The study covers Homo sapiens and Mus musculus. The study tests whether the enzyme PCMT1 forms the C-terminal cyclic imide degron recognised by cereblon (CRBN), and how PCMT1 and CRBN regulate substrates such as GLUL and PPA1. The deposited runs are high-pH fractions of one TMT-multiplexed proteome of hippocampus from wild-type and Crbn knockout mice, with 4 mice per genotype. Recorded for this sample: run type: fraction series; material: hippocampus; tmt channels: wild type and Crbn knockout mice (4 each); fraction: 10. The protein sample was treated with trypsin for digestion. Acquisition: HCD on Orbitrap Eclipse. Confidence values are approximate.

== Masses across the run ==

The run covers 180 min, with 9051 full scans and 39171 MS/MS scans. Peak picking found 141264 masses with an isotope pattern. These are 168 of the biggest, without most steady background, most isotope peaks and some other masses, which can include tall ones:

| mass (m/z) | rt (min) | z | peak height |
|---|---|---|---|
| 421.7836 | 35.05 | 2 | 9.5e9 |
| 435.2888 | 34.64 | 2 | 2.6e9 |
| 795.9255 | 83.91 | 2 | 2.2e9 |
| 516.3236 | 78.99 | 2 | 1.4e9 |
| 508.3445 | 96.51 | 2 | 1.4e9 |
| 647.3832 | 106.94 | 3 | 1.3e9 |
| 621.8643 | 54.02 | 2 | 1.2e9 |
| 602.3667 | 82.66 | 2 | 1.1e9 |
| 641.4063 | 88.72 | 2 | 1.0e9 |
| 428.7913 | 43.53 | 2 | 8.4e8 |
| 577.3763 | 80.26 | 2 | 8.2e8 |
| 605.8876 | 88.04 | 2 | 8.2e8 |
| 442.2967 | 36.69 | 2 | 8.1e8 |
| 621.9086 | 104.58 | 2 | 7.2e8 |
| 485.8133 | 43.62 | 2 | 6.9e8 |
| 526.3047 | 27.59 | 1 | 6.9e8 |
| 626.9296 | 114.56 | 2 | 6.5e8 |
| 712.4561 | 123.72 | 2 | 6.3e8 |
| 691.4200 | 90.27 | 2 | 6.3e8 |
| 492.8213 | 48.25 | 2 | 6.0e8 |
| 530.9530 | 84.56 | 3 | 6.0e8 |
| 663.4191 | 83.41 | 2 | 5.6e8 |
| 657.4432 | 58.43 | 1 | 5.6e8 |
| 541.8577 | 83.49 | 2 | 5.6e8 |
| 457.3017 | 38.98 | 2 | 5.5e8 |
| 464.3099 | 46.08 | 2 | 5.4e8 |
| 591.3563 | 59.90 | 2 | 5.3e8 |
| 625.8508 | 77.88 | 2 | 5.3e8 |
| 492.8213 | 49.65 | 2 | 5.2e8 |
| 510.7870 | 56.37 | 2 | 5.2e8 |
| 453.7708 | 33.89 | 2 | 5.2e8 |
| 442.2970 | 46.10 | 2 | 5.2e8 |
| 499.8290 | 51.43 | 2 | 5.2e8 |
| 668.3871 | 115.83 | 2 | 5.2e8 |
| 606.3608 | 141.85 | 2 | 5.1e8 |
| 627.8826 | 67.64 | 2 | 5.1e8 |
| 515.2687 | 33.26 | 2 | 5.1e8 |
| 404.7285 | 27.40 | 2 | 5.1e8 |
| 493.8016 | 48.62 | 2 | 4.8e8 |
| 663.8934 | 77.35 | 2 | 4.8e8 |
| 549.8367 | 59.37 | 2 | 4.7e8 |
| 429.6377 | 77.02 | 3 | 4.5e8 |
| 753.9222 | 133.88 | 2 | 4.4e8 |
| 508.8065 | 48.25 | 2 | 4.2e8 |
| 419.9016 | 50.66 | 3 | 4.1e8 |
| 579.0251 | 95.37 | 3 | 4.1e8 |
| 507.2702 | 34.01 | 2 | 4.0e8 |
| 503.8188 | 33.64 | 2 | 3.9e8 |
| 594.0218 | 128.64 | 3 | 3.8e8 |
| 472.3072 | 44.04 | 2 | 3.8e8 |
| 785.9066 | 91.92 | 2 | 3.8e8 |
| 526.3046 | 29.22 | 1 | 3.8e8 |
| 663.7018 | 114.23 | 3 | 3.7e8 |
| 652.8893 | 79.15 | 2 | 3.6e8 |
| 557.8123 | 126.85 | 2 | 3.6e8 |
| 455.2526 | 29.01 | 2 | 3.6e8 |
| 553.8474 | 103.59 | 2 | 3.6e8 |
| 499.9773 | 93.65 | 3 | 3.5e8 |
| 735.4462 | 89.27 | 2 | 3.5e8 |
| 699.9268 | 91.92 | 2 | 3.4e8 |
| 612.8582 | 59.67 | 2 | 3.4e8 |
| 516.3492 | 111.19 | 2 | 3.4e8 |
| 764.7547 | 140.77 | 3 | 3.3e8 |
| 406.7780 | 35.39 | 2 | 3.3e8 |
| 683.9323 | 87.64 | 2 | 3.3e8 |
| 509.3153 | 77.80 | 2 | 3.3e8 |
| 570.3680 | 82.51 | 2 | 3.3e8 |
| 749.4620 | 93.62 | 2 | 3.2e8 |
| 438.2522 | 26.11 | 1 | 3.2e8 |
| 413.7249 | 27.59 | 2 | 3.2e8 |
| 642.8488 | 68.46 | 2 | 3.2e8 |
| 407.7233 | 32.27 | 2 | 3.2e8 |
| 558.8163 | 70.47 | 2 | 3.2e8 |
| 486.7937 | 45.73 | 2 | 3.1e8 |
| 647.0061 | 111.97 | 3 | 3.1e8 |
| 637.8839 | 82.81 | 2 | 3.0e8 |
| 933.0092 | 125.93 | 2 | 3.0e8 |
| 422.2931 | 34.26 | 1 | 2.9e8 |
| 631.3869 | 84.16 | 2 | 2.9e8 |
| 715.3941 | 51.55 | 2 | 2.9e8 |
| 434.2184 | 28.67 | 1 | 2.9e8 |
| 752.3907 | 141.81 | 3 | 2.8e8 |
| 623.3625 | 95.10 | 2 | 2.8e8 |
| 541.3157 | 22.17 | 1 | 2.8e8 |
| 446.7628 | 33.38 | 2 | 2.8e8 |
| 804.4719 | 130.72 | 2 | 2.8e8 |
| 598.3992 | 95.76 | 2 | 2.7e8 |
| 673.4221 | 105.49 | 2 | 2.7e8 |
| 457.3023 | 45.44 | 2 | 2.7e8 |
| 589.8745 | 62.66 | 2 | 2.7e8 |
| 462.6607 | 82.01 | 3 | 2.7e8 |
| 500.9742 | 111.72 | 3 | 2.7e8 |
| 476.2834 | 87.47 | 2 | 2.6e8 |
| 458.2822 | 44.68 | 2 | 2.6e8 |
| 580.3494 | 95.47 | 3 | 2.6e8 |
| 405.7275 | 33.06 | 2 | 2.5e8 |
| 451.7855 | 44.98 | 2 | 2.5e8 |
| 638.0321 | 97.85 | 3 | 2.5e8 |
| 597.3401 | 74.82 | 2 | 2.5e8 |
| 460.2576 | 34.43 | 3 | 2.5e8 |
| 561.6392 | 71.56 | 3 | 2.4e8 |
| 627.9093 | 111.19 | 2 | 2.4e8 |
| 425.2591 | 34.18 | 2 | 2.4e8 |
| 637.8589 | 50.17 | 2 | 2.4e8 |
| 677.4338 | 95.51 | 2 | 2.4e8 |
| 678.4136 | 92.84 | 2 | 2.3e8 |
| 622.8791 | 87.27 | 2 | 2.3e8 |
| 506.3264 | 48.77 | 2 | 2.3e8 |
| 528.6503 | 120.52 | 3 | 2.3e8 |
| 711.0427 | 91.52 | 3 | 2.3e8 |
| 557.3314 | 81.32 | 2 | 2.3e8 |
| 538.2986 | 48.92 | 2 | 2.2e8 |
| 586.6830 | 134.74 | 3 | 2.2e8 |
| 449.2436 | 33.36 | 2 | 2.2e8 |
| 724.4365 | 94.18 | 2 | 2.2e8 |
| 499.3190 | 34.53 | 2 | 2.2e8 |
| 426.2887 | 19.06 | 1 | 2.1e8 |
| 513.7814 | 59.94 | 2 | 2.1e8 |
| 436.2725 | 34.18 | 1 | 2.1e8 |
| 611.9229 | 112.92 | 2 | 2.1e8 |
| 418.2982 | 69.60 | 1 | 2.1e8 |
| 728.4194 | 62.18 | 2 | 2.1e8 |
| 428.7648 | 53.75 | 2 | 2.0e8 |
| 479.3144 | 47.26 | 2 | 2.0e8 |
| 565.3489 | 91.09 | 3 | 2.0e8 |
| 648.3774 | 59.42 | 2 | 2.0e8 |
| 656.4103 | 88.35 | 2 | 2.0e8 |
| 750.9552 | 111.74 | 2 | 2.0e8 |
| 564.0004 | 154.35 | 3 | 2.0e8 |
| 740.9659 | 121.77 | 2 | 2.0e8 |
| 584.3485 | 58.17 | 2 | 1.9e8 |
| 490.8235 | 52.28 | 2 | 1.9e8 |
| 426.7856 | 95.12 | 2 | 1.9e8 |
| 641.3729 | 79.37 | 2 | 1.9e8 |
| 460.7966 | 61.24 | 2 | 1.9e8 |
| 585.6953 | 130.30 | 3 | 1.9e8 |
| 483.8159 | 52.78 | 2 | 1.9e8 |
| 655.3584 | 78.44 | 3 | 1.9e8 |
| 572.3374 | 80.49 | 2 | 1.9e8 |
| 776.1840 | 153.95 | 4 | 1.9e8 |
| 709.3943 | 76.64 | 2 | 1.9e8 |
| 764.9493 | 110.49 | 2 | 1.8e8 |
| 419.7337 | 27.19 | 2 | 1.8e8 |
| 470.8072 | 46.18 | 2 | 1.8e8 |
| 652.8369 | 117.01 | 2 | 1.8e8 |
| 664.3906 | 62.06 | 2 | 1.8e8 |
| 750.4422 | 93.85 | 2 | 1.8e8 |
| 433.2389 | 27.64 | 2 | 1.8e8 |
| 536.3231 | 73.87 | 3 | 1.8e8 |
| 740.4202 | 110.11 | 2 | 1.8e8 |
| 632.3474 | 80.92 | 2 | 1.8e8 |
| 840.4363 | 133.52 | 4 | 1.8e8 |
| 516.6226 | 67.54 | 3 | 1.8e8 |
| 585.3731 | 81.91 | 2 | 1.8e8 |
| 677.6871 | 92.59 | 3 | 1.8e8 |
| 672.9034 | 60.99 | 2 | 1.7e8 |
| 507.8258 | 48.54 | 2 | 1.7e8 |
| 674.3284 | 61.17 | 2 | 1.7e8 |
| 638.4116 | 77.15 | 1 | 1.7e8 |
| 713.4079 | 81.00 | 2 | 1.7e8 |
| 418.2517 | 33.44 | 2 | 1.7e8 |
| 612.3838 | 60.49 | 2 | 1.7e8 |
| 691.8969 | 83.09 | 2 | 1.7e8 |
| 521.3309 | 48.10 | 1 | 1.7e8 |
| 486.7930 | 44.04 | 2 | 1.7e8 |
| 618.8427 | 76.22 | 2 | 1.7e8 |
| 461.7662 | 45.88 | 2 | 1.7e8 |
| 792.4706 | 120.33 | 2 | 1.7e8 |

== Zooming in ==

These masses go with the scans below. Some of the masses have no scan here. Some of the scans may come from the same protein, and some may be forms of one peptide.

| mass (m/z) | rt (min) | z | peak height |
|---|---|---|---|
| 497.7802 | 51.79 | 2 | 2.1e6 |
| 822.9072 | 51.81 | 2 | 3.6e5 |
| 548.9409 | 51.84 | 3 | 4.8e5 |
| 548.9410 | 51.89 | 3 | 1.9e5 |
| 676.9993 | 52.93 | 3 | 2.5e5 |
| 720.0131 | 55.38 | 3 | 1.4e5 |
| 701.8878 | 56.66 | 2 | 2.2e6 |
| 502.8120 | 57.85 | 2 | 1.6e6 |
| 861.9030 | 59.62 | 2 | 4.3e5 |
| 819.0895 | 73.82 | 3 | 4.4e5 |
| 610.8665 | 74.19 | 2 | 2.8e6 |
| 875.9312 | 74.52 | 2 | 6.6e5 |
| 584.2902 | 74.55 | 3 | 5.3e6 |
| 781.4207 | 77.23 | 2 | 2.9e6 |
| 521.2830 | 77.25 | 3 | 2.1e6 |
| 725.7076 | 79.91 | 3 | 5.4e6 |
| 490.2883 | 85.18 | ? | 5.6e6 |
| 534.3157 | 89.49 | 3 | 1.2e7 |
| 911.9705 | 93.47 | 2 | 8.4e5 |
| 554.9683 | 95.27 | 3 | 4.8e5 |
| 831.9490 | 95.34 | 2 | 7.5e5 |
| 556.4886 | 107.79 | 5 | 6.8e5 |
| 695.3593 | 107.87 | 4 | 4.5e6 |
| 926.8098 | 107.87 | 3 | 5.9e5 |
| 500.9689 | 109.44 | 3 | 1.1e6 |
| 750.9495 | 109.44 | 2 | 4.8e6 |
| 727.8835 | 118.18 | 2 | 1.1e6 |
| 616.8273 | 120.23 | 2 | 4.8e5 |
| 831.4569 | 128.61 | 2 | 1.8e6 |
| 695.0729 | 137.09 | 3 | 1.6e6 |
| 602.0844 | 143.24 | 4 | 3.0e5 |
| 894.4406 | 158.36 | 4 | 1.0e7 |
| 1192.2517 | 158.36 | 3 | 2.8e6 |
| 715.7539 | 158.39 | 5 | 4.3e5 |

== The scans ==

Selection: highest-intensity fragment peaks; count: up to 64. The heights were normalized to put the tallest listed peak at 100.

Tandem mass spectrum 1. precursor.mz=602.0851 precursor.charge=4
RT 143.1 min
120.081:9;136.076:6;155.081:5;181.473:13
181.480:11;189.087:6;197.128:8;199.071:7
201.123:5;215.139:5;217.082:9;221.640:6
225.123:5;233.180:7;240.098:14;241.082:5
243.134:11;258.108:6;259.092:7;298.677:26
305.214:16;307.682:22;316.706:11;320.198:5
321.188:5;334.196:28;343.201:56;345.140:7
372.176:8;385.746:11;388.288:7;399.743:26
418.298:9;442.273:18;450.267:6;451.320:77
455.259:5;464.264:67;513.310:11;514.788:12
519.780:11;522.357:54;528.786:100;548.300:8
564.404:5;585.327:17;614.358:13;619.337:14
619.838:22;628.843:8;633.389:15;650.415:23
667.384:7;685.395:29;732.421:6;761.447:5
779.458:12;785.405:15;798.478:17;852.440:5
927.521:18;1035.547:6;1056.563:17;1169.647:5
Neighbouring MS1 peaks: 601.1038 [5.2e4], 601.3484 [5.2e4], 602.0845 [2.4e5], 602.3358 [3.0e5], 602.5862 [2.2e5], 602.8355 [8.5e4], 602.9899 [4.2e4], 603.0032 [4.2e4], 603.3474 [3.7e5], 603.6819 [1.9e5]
Fragment assignments: 451.320 (y1 +K[+304.2071]); 522.357 (y2 +A); 650.415 (y3 +Q); 779.458 (y4 +E); 442.273 (b1 +[+304.2071]-H); 221.640 (b1++); 513.310 (b2 +A); 614.358 (b3 +T); 307.682 (b3++); 685.395 (b4 +A); 343.201 (b4++); 798.478 (b5 +L); 399.743 (b5++); 927.521 (b6 +E); 464.264 (b6++); 1056.563 (b7 +E); 528.786 (b7++); 1169.647 (b8 +L); 585.327 (b8++); 628.843 (b9++ +S); 633.389 (y3-NH3); 761.447 (y4-H2O); 298.677 (b3-H2O++); 667.384 (b4-H2O); 334.196 (b4-H2O++); 455.259 (b6-H2O++); 519.780 (b7-H2O++); 619.838 (b9-H2O++); 189.087 (internal SE-CO); 199.071 (internal SE-H2O); 201.123 (internal LS); 215.139 (internal LE-CO); 217.082 (internal SE); 225.123 (internal LE-H2O); 240.098 (internal EQ-H2O); 241.082 (internal EE-H2O); 243.134 (internal LE); 258.108 (internal EQ); 259.092 (internal EE); 345.140 (internal SEQ); 372.176 (internal LEE); 305.214 (whole tag)
ID: [+304.2071]-HATALEELSEQLEQAK[+304.2071]
How sure: 0.99
Close rivals: nothing close

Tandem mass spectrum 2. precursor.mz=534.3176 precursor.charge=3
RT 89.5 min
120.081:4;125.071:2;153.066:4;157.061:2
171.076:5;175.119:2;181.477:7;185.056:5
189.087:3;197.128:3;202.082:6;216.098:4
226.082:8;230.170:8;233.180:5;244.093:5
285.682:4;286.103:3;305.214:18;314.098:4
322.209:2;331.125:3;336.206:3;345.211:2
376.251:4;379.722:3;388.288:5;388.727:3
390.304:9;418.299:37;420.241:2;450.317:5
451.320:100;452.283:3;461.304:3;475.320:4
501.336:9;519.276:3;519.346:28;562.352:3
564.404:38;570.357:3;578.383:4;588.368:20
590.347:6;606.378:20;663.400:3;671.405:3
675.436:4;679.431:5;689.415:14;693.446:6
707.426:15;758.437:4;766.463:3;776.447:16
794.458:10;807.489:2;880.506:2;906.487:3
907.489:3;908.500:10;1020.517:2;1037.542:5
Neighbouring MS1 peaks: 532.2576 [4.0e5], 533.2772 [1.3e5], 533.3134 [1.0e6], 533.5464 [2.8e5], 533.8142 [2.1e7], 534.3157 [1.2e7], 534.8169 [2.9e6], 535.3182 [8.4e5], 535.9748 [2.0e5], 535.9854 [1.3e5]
Fragment assignments: 451.320 (y1 +K[+304.2071]); 564.404 (y2 +L); 693.446 (y3 +E); 807.489 (y4 +N); 418.299 (b1 +[+304.2071]-L); 519.346 (b2 +T); 606.378 (b3 +S); 707.426 (b4 +T); 794.458 (b5 +S); 908.500 (b6 +N); 1037.542 (b7 +E); 675.436 (y3-H2O); 501.336 (b2-H2O); 588.368 (b3-H2O); 689.415 (b4-H2O); 776.447 (b5-H2O); 1020.517 (b7-NH3); 390.304 (a1); 578.383 (a3); 679.431 (a4); 766.463 (a5); 880.506 (a6); 171.076 (internal TS-H2O); 189.087 (internal TS); 202.082 (internal SN); 216.098 (internal NE-CO); 226.082 (internal NE-H2O); 244.093 (internal NE); 331.125 (internal SNE); 305.214 (whole tag)
ID: [+304.2071]-LTSTSNELK[+304.2071]
How sure: 0.99
Close rivals: nothing close

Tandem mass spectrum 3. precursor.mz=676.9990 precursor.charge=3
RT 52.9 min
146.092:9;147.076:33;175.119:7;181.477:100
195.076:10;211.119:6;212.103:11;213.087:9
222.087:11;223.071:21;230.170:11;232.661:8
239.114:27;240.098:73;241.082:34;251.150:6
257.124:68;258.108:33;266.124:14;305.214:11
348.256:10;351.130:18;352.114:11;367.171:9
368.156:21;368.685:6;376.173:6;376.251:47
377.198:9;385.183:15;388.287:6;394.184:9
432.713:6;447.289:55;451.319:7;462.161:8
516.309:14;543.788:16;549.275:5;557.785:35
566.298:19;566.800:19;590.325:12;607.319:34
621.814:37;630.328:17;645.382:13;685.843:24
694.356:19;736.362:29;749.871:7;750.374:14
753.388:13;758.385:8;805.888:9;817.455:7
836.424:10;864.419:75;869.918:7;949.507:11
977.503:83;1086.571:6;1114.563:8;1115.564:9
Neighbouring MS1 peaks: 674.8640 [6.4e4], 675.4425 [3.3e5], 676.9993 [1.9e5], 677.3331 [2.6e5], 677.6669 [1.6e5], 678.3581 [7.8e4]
Fragment assignments: 147.076 (y1 +Q); 376.251 (b1 +[+304.2071]-A); 447.289 (b2 +A); 607.319 (b3 +C[+57.0215]); 736.362 (b4 +E); 864.419 (b5 +Q); 977.503 (b6 +L); 1114.563 (b7 +H); 557.785 (b7++); 621.814 (b8++ +Q); 685.843 (b9++ +Q); 749.871 (b10++ +Q); 257.124 (y2-H2O); 258.108 (y2-NH3); 385.183 (y3-H2O); 549.275 (b7-NH3++); 348.256 (a1); 836.424 (a5); 949.507 (a6); 1086.571 (a7); 394.184 (internal HQQ); 305.214 (whole tag); 1115.564 (b7 iso1)
ID: [+304.2071]-AAC[+57.0215]EQLHQQQQQQQ
How sure: 0.99
Close rivals: nothing close

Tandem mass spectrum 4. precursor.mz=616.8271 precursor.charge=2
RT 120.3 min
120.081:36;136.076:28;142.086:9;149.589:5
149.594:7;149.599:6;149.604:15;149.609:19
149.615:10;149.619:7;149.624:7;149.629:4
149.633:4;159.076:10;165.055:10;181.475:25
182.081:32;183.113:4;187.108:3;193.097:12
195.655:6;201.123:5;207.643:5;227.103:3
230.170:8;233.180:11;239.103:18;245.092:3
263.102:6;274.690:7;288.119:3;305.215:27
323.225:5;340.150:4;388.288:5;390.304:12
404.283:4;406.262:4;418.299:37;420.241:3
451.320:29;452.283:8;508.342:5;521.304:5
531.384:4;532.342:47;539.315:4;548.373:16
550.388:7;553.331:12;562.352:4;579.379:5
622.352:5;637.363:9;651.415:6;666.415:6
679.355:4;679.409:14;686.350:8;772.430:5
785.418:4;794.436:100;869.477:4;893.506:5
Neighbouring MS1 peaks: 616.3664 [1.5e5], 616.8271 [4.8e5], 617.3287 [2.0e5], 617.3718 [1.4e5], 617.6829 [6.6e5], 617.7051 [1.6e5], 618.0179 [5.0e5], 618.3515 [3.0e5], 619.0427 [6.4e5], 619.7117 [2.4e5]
Fragment assignments: 182.081 (y1 +Y); 239.103 (y2 +G); 340.150 (y3 +T); 418.299 (b1 +[+304.2071]-I); 532.342 (b2 +N); 679.409 (b3 +F); 794.436 (b4 +D); 893.506 (b5 +V); 390.304 (a1); 651.415 (a3); 159.076 (internal TG); 183.113 (internal VT-H2O); 201.123 (internal VT); 263.102 (internal FD); 120.081 (immonium F); 136.076 (immonium Y); 305.215 (whole tag)
ID: [+304.2071]-INFDVTGY
How sure: 0.99
Close rivals: nothing close

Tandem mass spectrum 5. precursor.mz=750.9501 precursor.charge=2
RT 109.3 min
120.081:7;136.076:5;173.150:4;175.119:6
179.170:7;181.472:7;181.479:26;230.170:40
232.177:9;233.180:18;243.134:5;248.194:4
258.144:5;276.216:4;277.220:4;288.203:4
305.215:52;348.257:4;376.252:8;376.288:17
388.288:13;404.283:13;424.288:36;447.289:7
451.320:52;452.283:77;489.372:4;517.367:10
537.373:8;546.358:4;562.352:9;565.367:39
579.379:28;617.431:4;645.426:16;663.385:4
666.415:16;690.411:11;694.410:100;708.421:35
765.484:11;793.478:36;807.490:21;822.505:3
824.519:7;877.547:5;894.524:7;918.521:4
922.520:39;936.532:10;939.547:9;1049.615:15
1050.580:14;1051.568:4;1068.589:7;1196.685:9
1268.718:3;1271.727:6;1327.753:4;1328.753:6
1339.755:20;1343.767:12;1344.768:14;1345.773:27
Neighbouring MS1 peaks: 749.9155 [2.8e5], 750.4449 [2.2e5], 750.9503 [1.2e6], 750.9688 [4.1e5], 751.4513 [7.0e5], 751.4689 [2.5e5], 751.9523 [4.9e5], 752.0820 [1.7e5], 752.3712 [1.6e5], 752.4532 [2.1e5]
Fragment assignments: 451.320 (y1 +K[+304.2071]); 579.379 (y2 +Q); 708.421 (y3 +E); 807.490 (y4 +V); 936.532 (y5 +E); 1049.615 (y6 +L); 452.283 (b1 +[+304.2071]-F); 565.367 (b2 +L); 694.410 (b3 +E); 793.478 (b4 +V); 922.520 (b5 +E); 1050.580 (b6 +Q); 562.352 (y2-NH3); 690.411 (y3-H2O); 918.521 (y5-H2O); 424.288 (a1); 537.373 (a2); 666.415 (a3); 765.484 (a4); 894.524 (a5); 243.134 (internal LE); 120.081 (immonium F); 305.215 (whole tag)
ID: [+304.2071]-FLEVEQK[+304.2071]
How sure: 0.99
Close rivals: nothing close

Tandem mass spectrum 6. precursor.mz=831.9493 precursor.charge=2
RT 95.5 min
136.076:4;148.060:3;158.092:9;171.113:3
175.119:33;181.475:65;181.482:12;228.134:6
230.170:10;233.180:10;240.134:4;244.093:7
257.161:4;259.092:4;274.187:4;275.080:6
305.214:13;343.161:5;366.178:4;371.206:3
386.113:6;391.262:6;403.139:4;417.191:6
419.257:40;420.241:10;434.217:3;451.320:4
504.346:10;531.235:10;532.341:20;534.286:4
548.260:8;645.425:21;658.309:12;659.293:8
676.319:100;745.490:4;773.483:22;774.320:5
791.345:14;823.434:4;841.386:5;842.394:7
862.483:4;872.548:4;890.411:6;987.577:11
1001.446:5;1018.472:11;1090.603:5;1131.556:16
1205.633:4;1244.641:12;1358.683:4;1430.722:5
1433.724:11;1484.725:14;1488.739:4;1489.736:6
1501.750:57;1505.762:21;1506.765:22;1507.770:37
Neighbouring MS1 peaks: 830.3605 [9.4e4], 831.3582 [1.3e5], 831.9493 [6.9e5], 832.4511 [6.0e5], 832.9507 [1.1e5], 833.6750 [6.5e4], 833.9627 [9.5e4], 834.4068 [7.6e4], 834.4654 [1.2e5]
Fragment assignments: 175.119 (y1 +R); 274.187 (y2 +V); 434.217 (y3 +C[+57.0215]); 548.260 (y4 +N); 676.319 (y5 +Q); 791.345 (y6 +D); 890.411 (y7 +V); 1018.472 (y8 +Q); 1131.556 (y9 +L); 1244.641 (y10 +L); 419.257 (b1 +[+304.2071]-N); 532.341 (b2 +L); 645.425 (b3 +L); 773.483 (b4 +Q); 872.548 (b5 +V); 987.577 (b6 +D); 158.092 (y1-NH3); 257.161 (y2-NH3); 417.191 (y3-NH3); 531.235 (y4-NH3); 659.293 (y5-NH3); 774.320 (y6-NH3); 1001.446 (y8-NH3); 391.262 (a1); 504.346 (a2); 745.490 (a4); 823.434 (precursor-NH3++); 228.134 (internal QV); 244.093 (internal DQ); 275.080 (internal NC[+57.0215]); 343.161 (internal QVD); 403.139 (internal QNC[+57.0215]); 305.214 (whole tag)
ID: [+304.2071]-NLLQVDQNC[+57.0215]VR
How sure: 0.99
Close rivals: nothing close

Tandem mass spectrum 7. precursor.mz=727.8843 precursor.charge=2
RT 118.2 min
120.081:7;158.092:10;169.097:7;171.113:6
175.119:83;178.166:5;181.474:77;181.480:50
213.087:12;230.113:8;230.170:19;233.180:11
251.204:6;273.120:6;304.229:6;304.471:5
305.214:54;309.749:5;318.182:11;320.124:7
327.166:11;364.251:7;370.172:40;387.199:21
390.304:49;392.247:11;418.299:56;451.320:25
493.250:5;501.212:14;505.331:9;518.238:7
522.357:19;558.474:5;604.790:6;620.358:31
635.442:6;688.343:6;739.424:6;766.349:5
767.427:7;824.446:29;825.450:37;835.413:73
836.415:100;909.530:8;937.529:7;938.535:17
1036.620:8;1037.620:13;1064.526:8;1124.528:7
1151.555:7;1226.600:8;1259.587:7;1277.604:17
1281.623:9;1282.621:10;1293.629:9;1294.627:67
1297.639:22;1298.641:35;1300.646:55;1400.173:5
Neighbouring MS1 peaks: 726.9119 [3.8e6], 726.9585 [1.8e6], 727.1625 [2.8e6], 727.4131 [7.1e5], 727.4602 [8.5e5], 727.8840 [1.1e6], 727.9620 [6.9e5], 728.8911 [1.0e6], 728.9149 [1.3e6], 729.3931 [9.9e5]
Fragment assignments: 175.119 (y1 +R); 387.199 (y3 +PD); 518.238 (y4 +M); 688.343 (y6 +GI); 835.413 (y7 +F); 392.247 (b1 +[+304.2071]-S); 505.331 (b2 +L); 620.358 (b3 +D); 767.427 (b4 +F); 824.446 (b5 +G); 937.529 (b6 +I); 158.092 (y1-NH3); 273.120 (y2-NH3); 370.172 (y3-NH3); 501.212 (y4-NH3); 364.251 (a1); 909.530 (a6); 318.182 (internal FGI); 320.124 (internal DFG); 120.081 (immonium F); 305.214 (whole tag)
ID: [+304.2071]-SLDFGIMPDR
How sure: 0.99
Close rivals: nothing close

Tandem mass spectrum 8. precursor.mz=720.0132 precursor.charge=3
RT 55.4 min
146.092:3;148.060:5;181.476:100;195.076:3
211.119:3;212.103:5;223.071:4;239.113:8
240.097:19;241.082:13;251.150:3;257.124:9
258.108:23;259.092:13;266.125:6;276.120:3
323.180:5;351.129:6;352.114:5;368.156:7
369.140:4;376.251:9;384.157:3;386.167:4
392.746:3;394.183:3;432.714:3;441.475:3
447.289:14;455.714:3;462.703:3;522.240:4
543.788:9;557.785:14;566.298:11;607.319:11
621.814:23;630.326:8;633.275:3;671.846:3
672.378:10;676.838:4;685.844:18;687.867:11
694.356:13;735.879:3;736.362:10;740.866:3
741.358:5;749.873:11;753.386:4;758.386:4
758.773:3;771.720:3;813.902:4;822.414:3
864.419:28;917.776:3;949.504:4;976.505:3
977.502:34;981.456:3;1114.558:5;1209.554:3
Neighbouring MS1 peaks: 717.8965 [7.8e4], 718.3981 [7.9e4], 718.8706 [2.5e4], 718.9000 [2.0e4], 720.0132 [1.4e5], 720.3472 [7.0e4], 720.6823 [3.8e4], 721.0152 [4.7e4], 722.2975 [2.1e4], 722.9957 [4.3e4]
Compared with scan 3, the neutral mass is about 129.04 Da heavier. The peaks in common include scan 3's b4, b5, b6, b7, b7++, b8++, b9++ and b10++. Shifted by that mass: that scan's y1 to 276.120 (y2 here).
Fragment assignments: 148.060 (y1 +E); 276.120 (y2 +Q); 376.251 (b1 +[+304.2071]-A); 447.289 (b2 +A); 607.319 (b3 +C[+57.0215]); 736.362 (b4 +E); 864.419 (b5 +Q); 977.502 (b6 +L); 1114.558 (b7 +H); 557.785 (b7++); 621.814 (b8++ +Q); 685.844 (b9++ +Q); 749.873 (b10++ +Q); 813.902 (b11++ +Q); 258.108 (y2-H2O); 259.092 (y2-NH3); 386.167 (y3-H2O); 676.838 (b9-H2O++); 740.866 (b10-H2O++); 741.358 (b10-NH3++); 949.504 (a6); 251.150 (internal LH); 257.124 (internal QQ); 266.125 (internal HQ); 394.183 (internal HQQ); 522.240 (internal HQQQ)
ID: [+304.2071]-AAC[+57.0215]EQLHQQQQQQQE
How sure: 0.99
Close rivals: nothing close

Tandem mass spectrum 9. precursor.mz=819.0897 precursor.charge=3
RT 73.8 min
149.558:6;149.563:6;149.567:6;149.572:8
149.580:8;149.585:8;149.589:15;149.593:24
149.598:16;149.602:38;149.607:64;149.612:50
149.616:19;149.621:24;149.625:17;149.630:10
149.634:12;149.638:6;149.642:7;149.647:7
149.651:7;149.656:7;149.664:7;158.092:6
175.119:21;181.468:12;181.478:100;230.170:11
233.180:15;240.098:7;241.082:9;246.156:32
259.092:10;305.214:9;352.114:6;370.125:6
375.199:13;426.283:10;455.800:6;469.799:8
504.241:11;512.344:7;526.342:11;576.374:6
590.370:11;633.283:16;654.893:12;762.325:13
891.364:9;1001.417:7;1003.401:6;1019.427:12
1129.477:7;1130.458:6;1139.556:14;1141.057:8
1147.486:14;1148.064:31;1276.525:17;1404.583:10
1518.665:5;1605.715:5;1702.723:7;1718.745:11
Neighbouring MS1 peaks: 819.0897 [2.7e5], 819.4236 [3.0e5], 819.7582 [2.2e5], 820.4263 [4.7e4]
Fragment assignments: 175.119 (y1 +R); 246.156 (y2 +A); 375.199 (y3 +E); 504.241 (y4 +E); 633.283 (y5 +E); 762.325 (y6 +E); 891.364 (y7 +E); 1019.427 (y8 +Q); 1147.486 (y9 +Q); 1276.525 (y10 +E); 1404.583 (y11 +Q); 1718.745 (y14 +NSL); 426.283 (b2++ +[+304.2071]-K[+304.2071]N); 469.799 (b3++ +S); 526.342 (b4++ +L); 590.370 (b5++ +Q); 654.893 (b6++ +E); 158.092 (y1-NH3); 1001.417 (y8-H2O); 1129.477 (y9-H2O); 1130.458 (y9-NH3); 305.214 (whole tag)
ID: [+304.2071]-K[+304.2071]NSLQEQQEEEEEAR
How sure: 0.99
Close rivals: nothing close

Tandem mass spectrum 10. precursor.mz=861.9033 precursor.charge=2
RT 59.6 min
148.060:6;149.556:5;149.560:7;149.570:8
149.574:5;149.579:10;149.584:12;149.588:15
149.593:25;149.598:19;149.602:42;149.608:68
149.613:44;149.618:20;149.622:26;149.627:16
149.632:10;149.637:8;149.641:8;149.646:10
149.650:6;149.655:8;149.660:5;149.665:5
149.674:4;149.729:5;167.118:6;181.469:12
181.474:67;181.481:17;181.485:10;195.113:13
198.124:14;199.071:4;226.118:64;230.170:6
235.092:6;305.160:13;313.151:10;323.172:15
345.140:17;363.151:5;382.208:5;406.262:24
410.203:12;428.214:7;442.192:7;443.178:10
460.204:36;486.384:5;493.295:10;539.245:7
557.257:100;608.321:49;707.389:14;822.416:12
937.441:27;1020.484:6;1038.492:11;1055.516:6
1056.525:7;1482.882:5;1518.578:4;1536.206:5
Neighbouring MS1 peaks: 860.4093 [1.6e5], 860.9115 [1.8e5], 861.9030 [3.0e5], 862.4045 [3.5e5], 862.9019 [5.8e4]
Fragment assignments: 148.060 (y1 +E); 235.092 (y2 +S); 363.151 (y3 +Q); 460.204 (y4 +P); 557.257 (y5 +P); 406.262 (b1 +[+304.2071]-T); 493.295 (b2 +S); 608.321 (b3 +D); 707.389 (b4 +V); 822.416 (b5 +N[+0.9840]); 937.441 (b6 +D); 1038.492 (b7 +T); 345.140 (y3-H2O); 442.192 (y4-H2O); 443.178 (y4-NH3); 539.245 (y5-H2O); 1020.484 (b7-H2O); 313.151 (internal PQS); 323.172 (internal QPP); 410.203 (internal PPQS)
ID: [+304.2071]-TSDVN[+0.9840]DTQPPQSE
How sure: 0.99
Close rivals: nothing close

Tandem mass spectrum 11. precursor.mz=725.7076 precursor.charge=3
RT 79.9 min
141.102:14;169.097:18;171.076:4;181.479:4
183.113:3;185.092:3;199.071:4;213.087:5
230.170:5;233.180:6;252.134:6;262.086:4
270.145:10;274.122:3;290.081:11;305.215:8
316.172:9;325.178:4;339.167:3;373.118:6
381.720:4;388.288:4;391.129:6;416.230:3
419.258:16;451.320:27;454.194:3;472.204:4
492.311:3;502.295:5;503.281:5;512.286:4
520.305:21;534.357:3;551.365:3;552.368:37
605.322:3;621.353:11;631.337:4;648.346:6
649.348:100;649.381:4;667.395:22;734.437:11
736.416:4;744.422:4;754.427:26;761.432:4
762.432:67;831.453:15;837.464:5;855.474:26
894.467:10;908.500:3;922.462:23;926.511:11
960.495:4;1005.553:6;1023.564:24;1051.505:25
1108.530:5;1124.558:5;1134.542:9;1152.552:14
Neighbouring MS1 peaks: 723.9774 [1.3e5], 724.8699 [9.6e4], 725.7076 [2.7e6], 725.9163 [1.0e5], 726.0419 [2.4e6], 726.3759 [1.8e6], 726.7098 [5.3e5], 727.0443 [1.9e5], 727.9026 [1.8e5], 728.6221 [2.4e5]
Fragment assignments: 451.320 (y1 +K[+304.2071]); 552.368 (y2 +T); 667.395 (y3 +D); 754.427 (y4 +S); 855.474 (y5 +T); 926.511 (y6 +A); 1023.564 (y7 +P); 512.286 (y7++); 419.258 (b1 +[+304.2071]-N); 520.305 (b2 +T); 649.348 (b3 +E); 762.432 (b4 +L); 922.462 (b5 +C[+57.0215]); 1051.505 (b6 +E); 1152.552 (b7 +T); 534.357 (y2-H2O); 649.381 (y3-H2O); 736.416 (y4-H2O); 837.464 (y5-H2O); 908.500 (y6-H2O); 1005.553 (y7-H2O); 502.295 (b2-H2O); 503.281 (b2-NH3); 631.337 (b3-H2O); 744.422 (b4-H2O); 1134.542 (b7-H2O); 492.311 (a2); 621.353 (a3); 734.437 (a4); 894.467 (a5); 1124.558 (a7); 141.102 (internal PA-CO); 169.097 (internal PA); 252.134 (internal TPA-H2O); 262.086 (internal C[+57.0215]E-CO); 270.145 (internal TPA); 274.122 (internal LC[+57.0215]); 290.081 (internal C[+57.0215]E); 373.118 (internal C[+57.0215]ET-H2O); 391.129 (internal C[+57.0215]ET); 472.204 (internal PATSD); 305.215 (whole tag)
ID: [+304.2071]-NTELC[+57.0215]ETPATSDTK[+304.2071]
How sure: 0.99
Close rivals: nothing close

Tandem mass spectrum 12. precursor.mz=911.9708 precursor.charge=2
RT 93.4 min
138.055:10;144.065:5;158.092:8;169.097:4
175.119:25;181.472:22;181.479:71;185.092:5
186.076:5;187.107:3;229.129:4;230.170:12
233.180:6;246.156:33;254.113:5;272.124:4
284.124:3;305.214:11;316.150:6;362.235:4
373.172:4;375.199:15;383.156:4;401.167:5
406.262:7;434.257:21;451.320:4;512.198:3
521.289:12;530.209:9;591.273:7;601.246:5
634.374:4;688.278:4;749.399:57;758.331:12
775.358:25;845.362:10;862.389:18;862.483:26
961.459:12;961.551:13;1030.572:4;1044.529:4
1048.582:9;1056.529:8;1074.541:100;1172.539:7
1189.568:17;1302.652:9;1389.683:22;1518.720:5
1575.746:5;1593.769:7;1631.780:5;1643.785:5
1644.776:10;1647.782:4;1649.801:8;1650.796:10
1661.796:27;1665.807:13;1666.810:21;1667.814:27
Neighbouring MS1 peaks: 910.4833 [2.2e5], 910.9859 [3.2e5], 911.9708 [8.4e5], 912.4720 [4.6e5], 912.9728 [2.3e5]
Fragment assignments: 175.119 (y1 +R); 246.156 (y2 +A); 375.199 (y3 +E); 591.273 (y5 +SE); 775.358 (y7 +PS); 862.389 (y8 +S); 961.459 (y9 +V); 1074.541 (y10 +L); 1189.568 (y11 +D); 1302.652 (y12 +L); 1389.683 (y13 +S); 434.257 (b1 +[+304.2071]-E); 521.289 (b2 +S); 634.374 (b3 +L); 749.399 (b4 +D); 862.483 (b5 +L); 961.551 (b6 +V); 1048.582 (b7 +S); 158.092 (y1-NH3); 229.129 (y2-NH3); 758.331 (y7-NH3); 845.362 (y8-NH3); 1056.529 (y10-H2O); 1172.539 (y11-NH3); 1030.572 (b7-H2O); 406.262 (a1); 169.097 (internal VS-H2O); 185.092 (internal SP); 187.107 (internal VS); 254.113 (internal SPS-H2O); 272.124 (internal SPS); 316.150 (internal SLD); 401.167 (internal PSSE); 530.209 (internal PSSEE); 601.246 (internal PSSEEA); 305.214 (whole tag)
ID: [+304.2071]-ESLDLVSPSSEEAR
How sure: 0.99
Close rivals: nothing close

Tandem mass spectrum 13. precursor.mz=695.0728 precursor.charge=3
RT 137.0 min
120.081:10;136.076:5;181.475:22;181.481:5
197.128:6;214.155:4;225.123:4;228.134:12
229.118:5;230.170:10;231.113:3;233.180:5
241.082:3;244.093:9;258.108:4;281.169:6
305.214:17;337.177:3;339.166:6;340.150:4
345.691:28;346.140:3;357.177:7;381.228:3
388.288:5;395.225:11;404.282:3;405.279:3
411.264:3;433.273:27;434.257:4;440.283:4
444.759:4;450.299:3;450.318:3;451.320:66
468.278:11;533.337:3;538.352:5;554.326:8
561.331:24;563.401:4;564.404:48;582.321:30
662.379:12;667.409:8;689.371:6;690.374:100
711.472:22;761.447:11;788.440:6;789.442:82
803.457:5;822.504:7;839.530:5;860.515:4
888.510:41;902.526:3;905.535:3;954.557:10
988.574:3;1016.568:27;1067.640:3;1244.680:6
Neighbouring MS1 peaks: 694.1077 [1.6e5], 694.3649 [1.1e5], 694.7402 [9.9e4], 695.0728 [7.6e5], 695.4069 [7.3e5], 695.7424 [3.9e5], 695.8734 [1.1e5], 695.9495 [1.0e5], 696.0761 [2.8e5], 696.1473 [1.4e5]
Fragment assignments: 451.320 (y1 +K[+304.2071]); 564.404 (y2 +L); 711.472 (y3 +F); 839.530 (y4 +Q); 954.557 (y5 +D); 1067.640 (y6 +I); 433.273 (b1 +[+304.2071]-Q); 561.331 (b2 +Q); 690.374 (b3 +E); 789.442 (b4 +V); 888.510 (b5 +V); 1016.568 (b6 +Q); 1244.680 (b8 +ID); 822.504 (y4-NH3); 405.279 (a1); 533.337 (a2); 662.379 (a3); 761.447 (a4); 860.515 (a5); 988.574 (a6); 228.134 (internal VQ); 229.118 (internal EV); 244.093 (internal DQ); 258.108 (internal QE); 339.166 (internal QEV-H2O); 357.177 (internal QEV); 440.283 (internal VVQI); 120.081 (immonium F); 305.214 (whole tag)
ID: [+304.2071]-QQEVVQIDQFLK[+304.2071]
How sure: 0.99
Close rivals: nothing close

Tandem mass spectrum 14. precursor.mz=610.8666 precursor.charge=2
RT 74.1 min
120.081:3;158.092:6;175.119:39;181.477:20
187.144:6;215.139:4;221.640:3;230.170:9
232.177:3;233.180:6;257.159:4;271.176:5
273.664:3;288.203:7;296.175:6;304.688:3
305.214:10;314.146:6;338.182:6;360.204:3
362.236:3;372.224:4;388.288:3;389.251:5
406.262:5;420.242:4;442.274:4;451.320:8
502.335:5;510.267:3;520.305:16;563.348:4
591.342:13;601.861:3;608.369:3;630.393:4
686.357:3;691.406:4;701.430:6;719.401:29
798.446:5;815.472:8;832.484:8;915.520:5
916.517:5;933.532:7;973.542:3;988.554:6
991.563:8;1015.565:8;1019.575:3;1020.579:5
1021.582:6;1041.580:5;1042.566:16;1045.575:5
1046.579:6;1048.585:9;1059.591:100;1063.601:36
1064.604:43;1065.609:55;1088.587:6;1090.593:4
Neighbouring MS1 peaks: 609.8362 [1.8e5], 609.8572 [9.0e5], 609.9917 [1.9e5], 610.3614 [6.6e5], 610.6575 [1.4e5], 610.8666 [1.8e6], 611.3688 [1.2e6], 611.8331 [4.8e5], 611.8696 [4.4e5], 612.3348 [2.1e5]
Fragment assignments: 175.119 (y1 +R); 288.203 (y2 +I); 389.251 (y3 +T); 502.335 (y4 +L); 630.393 (y5 +Q); 701.430 (y6 +A); 815.472 (y7 +N); 406.262 (b1 +[+304.2071]-T); 520.305 (b2 +N); 591.342 (b3 +A); 719.401 (b4 +Q); 832.484 (b5 +L); 933.532 (b6 +T); 158.092 (y1-NH3); 271.176 (y2-NH3); 372.224 (y3-NH3); 798.446 (y7-NH3); 915.520 (b6-H2O); 563.348 (a3); 691.406 (a4); 601.861 (precursor-H2O++); 314.146 (internal NAQ); 305.214 (whole tag); 916.517 (b6-H2O iso1)
ID: [+304.2071]-TNAQLTIR
How sure: 0.99
Close rivals: nothing close

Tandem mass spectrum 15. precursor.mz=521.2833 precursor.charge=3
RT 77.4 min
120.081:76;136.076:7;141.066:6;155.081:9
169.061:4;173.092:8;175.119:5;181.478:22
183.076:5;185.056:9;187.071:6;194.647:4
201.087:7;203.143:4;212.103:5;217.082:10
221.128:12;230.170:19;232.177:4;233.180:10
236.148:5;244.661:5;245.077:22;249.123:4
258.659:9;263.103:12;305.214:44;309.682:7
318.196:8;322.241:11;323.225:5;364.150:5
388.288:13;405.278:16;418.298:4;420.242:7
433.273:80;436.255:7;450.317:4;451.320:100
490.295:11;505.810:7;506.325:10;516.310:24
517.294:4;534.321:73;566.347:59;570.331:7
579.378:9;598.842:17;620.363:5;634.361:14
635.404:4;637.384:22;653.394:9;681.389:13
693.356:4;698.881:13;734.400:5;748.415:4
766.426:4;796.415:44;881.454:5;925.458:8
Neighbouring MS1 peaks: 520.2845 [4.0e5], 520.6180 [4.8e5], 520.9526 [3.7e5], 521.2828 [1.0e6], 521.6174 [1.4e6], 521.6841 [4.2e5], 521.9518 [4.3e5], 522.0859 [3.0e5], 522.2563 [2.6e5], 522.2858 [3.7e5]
Fragment assignments: 451.320 (y1 +K[+304.2071]); 566.347 (y2 +D); 637.384 (y3 +A); 766.426 (y4 +E); 881.454 (y5 +D); 433.273 (b1 +[+304.2071]-Q); 534.321 (b2 +T); 681.389 (b3 +F); 796.415 (b4 +D); 925.458 (b5 +E); 620.363 (y3-NH3); 748.415 (y4-H2O); 516.310 (b2-H2O); 517.294 (b2-NH3); 405.278 (a1); 506.325 (a2); 653.394 (a3); 173.092 (internal EA-CO); 183.076 (internal EA-H2O); 187.071 (internal AD); 201.087 (internal EA); 217.082 (internal DE-CO); 221.128 (internal TF-CO); 245.077 (internal DE); 249.123 (internal TF); 263.103 (internal FD); 364.150 (internal TFD); 120.081 (immonium F); 305.214 (whole tag)
ID: [+304.2071]-QTFDEADK[+304.2071]
How sure: 0.99
Close rivals: nothing close

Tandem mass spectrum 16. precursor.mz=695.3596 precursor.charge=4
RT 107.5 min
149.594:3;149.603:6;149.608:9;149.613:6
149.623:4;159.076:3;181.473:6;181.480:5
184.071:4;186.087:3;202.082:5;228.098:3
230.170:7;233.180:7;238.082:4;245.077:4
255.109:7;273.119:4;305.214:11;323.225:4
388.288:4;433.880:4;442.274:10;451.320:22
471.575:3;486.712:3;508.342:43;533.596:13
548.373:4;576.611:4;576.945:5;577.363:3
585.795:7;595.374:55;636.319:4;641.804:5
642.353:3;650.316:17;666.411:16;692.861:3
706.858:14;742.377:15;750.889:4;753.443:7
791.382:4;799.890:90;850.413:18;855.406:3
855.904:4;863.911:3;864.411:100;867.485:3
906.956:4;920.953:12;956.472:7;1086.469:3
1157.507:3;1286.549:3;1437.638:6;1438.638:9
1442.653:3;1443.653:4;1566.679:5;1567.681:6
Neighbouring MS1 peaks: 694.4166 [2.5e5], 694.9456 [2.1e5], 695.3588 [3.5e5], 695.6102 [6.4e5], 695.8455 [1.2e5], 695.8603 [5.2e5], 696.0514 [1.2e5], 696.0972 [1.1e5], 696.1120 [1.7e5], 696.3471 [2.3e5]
Fragment assignments: 451.320 (y1 +K[+304.2071]); 508.342 (y2 +G); 595.374 (y3 +S); 666.411 (y4 +A); 753.443 (y5 +S); 867.485 (y6 +N); 442.274 (b1 +[+304.2071]-H); 642.353 (b3 +AE); 585.795 (b7++); 650.316 (b8++ +E); 433.880 (b8+++); 706.858 (b9++ +L); 471.575 (b9+++); 742.377 (b10++ +A); 799.890 (b11++ +D); 533.596 (b11+++); 864.411 (b12++ +E); 576.611 (b12+++); 920.953 (b13++ +I); 956.472 (b14++ +A); 577.363 (y3-H2O); 641.804 (b8-NH3++); 791.382 (b11-NH3++); 855.406 (b12-H2O++); 855.904 (b12-NH3++); 159.076 (internal SA); 184.071 (internal NS-H2O); 186.087 (internal AN); 202.082 (internal NS); 245.077 (internal DE); 255.109 (internal ANS-H2O); 273.119 (internal ANS); 305.214 (whole tag); 576.945 (b12+++ iso1)
ID: [+304.2071]-HAEQERDELADEIANSASGK[+304.2071]
How sure: 0.99
Close rivals: nothing close

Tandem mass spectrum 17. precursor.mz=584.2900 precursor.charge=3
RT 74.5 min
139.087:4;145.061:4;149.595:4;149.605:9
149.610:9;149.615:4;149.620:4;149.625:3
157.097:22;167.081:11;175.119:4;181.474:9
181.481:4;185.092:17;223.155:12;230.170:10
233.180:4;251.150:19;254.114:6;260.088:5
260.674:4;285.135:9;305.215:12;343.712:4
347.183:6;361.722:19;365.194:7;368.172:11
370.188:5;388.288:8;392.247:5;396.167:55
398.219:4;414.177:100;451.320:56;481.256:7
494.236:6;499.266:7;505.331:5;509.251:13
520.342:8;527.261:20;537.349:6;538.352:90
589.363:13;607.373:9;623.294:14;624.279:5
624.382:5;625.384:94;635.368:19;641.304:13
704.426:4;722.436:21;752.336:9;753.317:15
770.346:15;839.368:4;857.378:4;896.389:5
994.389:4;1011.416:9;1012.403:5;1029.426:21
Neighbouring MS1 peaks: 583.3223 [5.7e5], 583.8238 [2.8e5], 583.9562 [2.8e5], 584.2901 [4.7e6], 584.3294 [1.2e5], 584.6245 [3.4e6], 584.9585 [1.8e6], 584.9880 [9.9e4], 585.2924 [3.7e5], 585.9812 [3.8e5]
Fragment assignments: 451.320 (y1 +K[+304.2071]); 538.352 (y2 +S); 625.384 (y3 +S); 722.436 (y4 +P); 361.722 (y4++); 414.177 (b3 +EFH); 527.261 (b4 +L); 641.304 (b5 +N); 770.346 (b6 +E); 857.378 (b7 +S); 1029.426 (b9 +GD); 520.342 (y2-H2O); 260.674 (y2-H2O++); 607.373 (y3-H2O); 704.426 (y4-H2O); 396.167 (b3-H2O); 509.251 (b4-H2O); 623.294 (b5-H2O); 624.279 (b5-NH3); 752.336 (b6-H2O); 753.317 (b6-NH3); 839.368 (b7-H2O); 896.389 (b8-H2O); 1011.416 (b9-H2O); 1012.403 (b9-NH3); 499.266 (a4); 145.061 (internal SG); 157.097 (internal PS-CO); 167.081 (internal PS-H2O); 185.092 (internal PS); 223.155 (internal HL-CO); 251.150 (internal HL); 260.088 (internal SGD); 285.135 (internal FH); 365.194 (internal HLN); 398.219 (internal FHL); 494.236 (internal HLNE); 305.215 (whole tag)
ID: EFHLNESGDPSSK[+304.2071]
How sure: 0.99
Close rivals: nothing close

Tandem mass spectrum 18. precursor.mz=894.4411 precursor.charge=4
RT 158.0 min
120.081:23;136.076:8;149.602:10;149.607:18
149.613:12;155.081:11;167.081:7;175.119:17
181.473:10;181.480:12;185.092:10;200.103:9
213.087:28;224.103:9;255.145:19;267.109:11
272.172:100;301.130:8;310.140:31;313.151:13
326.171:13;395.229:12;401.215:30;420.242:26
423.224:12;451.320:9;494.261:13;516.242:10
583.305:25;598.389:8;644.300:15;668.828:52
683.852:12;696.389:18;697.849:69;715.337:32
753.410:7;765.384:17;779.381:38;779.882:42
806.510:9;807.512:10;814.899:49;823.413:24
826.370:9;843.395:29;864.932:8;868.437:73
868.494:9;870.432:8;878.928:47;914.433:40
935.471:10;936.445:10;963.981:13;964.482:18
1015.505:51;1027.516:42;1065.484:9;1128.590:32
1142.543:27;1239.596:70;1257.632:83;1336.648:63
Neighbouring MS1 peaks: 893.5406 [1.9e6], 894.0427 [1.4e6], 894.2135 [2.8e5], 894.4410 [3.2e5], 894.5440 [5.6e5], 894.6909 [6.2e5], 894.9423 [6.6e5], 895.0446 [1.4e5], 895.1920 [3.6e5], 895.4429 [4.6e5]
Fragment assignments: 175.119 (y1 +R); 272.172 (y2 +P); 401.215 (y3 +E); 516.242 (y4 +D); 644.300 (y5 +Q); 715.337 (y6 +A); 843.395 (y7 +Q); 914.433 (y8 +A); 1027.516 (y9 +L); 1142.543 (y10 +D); 1239.596 (y11 +P); 1336.648 (y12 +P); 668.828 (y12++); 420.242 (b1 +[+304.2071]-D); 583.305 (b2 +Y); 696.389 (b3 +L); 753.410 (b4 +G); 868.437 (b5 +D); 1015.505 (b6 +F); 1128.590 (b7 +I); 1257.632 (b8 +E); 697.849 (b9++ +H); 779.381 (b10++ +Y); 814.899 (b11++ +A); 878.928 (b12++ +Q); 935.471 (b13++ +L); 963.981 (b14++ +G); 255.145 (y2-NH3); 826.370 (y7-NH3); 155.081 (internal GP); 167.081 (internal PS-H2O); 185.092 (internal PS); 200.103 (internal AQ); 213.087 (internal PD); 267.109 (internal EH); 301.130 (internal HY); 310.140 (internal PPD); 313.151 (internal PSQ); 326.171 (internal PDL); 423.224 (internal PPDL); 494.261 (internal PPDLA); 120.081 (immonium F); 136.076 (immonium Y); 779.882 (b10++ iso1); 964.482 (b14++ iso1)
ID: [+304.2071]-DYLGDFIEHYAQLGPSQPPDLAQAQDEPR
How sure: 0.99
Close rivals: nothing close

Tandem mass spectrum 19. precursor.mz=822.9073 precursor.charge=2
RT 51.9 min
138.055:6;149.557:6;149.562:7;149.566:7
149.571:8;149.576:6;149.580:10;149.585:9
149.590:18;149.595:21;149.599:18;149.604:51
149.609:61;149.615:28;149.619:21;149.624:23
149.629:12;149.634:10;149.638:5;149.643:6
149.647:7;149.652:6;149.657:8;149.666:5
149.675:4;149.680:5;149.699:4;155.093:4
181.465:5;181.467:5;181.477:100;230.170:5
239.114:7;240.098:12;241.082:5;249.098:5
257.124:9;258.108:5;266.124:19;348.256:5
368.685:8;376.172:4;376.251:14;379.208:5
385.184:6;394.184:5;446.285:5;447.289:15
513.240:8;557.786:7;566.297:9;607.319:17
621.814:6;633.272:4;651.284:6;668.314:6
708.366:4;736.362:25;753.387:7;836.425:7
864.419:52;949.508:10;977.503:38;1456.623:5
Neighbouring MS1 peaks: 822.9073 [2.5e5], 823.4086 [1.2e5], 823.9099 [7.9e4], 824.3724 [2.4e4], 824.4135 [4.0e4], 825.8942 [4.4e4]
Against scan 3, the neutral mass is about 384.18 Da lighter. The peaks in common include that scan's b1, b2, b3, b4, b5, b6, b7++ and b8++.
Fragment assignments: 668.314 (y5); 376.251 (b1 +[+304.2071]-A); 447.289 (b2 +A); 607.319 (b3 +C[+57.0215]); 736.362 (b4 +E); 864.419 (b5 +Q); 977.503 (b6 +L); 557.786 (b7++ +H); 621.814 (b8++ +Q); 257.124 (y2-H2O); 258.108 (y2-NH3); 385.184 (y3-H2O); 513.240 (y4-H2O); 651.284 (y5-NH3); 348.256 (a1); 708.366 (a4); 836.425 (a5); 949.508 (a6); 379.208 (internal QLH); 394.184 (internal HQQ)
ID: [+304.2071]-AAC[+57.0215]EQLHQQQQ
How sure: 0.99
Close rivals: nothing close

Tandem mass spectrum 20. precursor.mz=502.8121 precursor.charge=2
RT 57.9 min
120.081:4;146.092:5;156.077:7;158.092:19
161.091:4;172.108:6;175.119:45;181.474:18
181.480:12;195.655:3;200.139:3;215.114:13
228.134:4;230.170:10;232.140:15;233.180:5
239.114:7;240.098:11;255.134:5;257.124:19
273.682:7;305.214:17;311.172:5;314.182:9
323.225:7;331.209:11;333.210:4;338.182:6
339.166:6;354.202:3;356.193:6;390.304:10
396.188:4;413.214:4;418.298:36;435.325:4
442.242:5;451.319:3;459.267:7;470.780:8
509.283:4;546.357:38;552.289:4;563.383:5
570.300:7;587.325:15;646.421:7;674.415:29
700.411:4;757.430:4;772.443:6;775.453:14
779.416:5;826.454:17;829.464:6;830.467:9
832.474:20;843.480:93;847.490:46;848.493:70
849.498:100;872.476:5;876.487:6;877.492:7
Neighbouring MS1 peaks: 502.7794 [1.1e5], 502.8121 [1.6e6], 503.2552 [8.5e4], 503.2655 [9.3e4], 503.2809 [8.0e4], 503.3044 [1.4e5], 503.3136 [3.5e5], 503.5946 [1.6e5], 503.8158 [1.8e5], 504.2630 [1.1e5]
Fragment assignments: 175.119 (y1 +R); 232.140 (y2 +G); 331.209 (y3 +V); 459.267 (y4 +Q); 587.325 (y6 +AG); 418.298 (b1 +[+304.2071]-I); 546.357 (b3 +AG); 674.415 (b4 +Q); 158.092 (y1-NH3); 215.114 (y2-NH3); 314.182 (y3-NH3); 442.242 (y4-NH3); 570.300 (y6-NH3); 390.304 (a1); 646.421 (a4); 257.124 (internal AGQ); 356.193 (internal AGQV); 305.214 (whole tag)
ID: [+304.2071]-IAGQVGR
How sure: 0.90
Close rivals: nothing close

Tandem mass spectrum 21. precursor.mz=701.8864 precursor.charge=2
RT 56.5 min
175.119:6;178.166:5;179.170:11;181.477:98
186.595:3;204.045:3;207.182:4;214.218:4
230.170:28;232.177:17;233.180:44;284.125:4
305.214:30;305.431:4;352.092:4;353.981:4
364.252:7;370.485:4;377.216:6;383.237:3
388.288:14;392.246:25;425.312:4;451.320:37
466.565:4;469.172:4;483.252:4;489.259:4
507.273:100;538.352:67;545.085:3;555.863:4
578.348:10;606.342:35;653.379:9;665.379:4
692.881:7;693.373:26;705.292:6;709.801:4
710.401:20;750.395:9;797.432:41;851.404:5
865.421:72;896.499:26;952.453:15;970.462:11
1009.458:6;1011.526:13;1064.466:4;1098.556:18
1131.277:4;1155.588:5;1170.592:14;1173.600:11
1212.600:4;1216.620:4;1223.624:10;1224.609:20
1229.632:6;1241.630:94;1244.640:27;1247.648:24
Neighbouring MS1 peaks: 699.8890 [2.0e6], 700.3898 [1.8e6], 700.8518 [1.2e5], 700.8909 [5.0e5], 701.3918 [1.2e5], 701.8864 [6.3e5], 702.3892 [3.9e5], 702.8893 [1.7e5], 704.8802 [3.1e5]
Fragment assignments: 451.320 (y1 +K[+304.2071]); 538.352 (y2 +S); 653.379 (y3 +D); 710.401 (y4 +G); 797.432 (y5 +S); 896.499 (y6 +V); 1011.526 (y7 +D); 392.246 (b1 +[+304.2071]-S); 507.273 (b2 +D); 606.342 (b3 +V); 693.373 (b4 +S); 750.395 (b5 +G); 865.421 (b6 +D); 952.453 (b7 +S); 489.259 (b2-H2O); 364.252 (a1); 578.348 (a3); 665.379 (a4); 692.881 (precursor-H2O++); 305.214 (whole tag)
ID: [+304.2071]-SDVSGDSK[+304.2071]
How sure: 0.99
Close rivals: nothing close

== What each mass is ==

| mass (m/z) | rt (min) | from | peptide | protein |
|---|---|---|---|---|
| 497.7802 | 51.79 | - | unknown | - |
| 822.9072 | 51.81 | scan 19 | [+304.2071]-AAC[+57.0215]EQLHQQQQ | Pura |
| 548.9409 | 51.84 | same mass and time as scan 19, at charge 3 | [+304.2071]-AAC[+57.0215]EQLHQQQQ | Pura |
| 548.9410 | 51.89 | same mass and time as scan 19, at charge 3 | [+304.2071]-AAC[+57.0215]EQLHQQQQ | Pura |
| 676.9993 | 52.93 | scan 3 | [+304.2071]-AAC[+57.0215]EQLHQQQQQQQ | Pura |
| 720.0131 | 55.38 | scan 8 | [+304.2071]-AAC[+57.0215]EQLHQQQQQQQE | Pura |
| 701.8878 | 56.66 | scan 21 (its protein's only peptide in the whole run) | [+304.2071]-SDVSGDSK[+304.2071] | Pak1ip1 (rests on one peptide) |
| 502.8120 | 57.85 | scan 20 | [+304.2071]-IAGQVGR | Fbxo41 |
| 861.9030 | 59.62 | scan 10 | [+304.2071]-TSDVN[+0.9840]DTQPPQSE | Myh10 |
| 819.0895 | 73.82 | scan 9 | [+304.2071]-K[+304.2071]NSLQEQQEEEEEAR | Myh10 |
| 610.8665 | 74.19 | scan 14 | [+304.2071]-TNAQLTIR | Uvrag |
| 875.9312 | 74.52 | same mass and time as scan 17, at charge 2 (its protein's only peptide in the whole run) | EFHLNESGDPSSK[+304.2071] | Set (or a close relative) (rests on one peptide) |
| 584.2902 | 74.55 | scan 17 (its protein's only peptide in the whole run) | EFHLNESGDPSSK[+304.2071] | Set (or a close relative) (rests on one peptide) |
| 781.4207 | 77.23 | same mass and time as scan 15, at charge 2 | [+304.2071]-QTFDEADK[+304.2071] | Plch2 |
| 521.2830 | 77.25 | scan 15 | [+304.2071]-QTFDEADK[+304.2071] | Plch2 |
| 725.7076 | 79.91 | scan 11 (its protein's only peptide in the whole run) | [+304.2071]-NTELC[+57.0215]ETPATSDTK[+304.2071] | Ubxn4 (rests on one peptide) |
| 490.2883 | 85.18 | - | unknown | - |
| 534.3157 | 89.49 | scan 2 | [+304.2071]-LTSTSNELK[+304.2071] | Uvrag |
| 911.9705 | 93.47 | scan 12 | [+304.2071]-ESLDLVSPSSEEAR | Plch2 |
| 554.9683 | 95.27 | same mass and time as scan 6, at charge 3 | [+304.2071]-NLLQVDQNC[+57.0215]VR | Uvrag |
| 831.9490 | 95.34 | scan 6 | [+304.2071]-NLLQVDQNC[+57.0215]VR | Uvrag |
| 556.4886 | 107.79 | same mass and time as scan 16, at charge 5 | [+304.2071]-HAEQERDELADEIANSASGK[+304.2071] | Myh10 |
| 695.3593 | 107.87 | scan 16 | [+304.2071]-HAEQERDELADEIANSASGK[+304.2071] | Myh10 |
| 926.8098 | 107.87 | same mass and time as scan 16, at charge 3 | [+304.2071]-HAEQERDELADEIANSASGK[+304.2071] | Myh10 |
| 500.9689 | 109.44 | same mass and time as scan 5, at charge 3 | [+304.2071]-FLEVEQK[+304.2071] | Plch2 |
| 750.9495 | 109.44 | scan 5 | [+304.2071]-FLEVEQK[+304.2071] | Plch2 |
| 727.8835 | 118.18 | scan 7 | [+304.2071]-SLDFGIMPDR | Uvrag |
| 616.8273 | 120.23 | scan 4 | [+304.2071]-INFDVTGY | Myh10 (or a close relative) |
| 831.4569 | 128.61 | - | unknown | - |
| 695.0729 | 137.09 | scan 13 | [+304.2071]-QQEVVQIDQFLK[+304.2071] | Fbxo41 |
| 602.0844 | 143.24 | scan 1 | [+304.2071]-HATALEELSEQLEQAK[+304.2071] | Myh10 |
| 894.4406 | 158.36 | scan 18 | [+304.2071]-DYLGDFIEHYAQLGPSQPPDLAQAQDEPR | Pura |
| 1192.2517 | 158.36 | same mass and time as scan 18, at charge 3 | [+304.2071]-DYLGDFIEHYAQLGPSQPPDLAQAQDEPR | Pura |
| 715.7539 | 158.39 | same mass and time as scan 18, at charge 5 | [+304.2071]-DYLGDFIEHYAQLGPSQPPDLAQAQDEPR | Pura |

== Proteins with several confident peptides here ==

- Scans 1, 4, 9, 10 and 16: 5 peptides of Myosin-10 (Myh10, Q61879). These scans cover residues 248-255, 1201-1216, 1345-1359, 1705-1724 and 1964-1976 of its 1976 residues. 1 of the peptides could also come from a close relative.
- Scans 2, 6, 7 and 14: 4 peptides of UV radiation resistance-associated protein (Uvrag, Q8K245). These scans cover residues 96-105, 177-187, 225-233 and 309-316 of its 698 residues.
- Scans 3, 8, 18 and 19: 4 peptides of Transcriptional activator protein Pur-alpha (Pura, P42669). These scans cover residues 111-139 and 289-303 of its 321 residues.
- Scans 5, 12 and 15: 3 peptides of 1-phosphatidylinositol 4,5-bisphosphate phosphodiesterase eta-2 (Plch2, A2AP18). These scans cover residues 205-218, 250-257 and 340-346 of its 1501 residues.
- Scans 13 and 20: 2 peptides of F-box only protein 41 (Fbxo41, Q6NS60). These scans cover residues 228-234 and 299-310 of its 873 residues.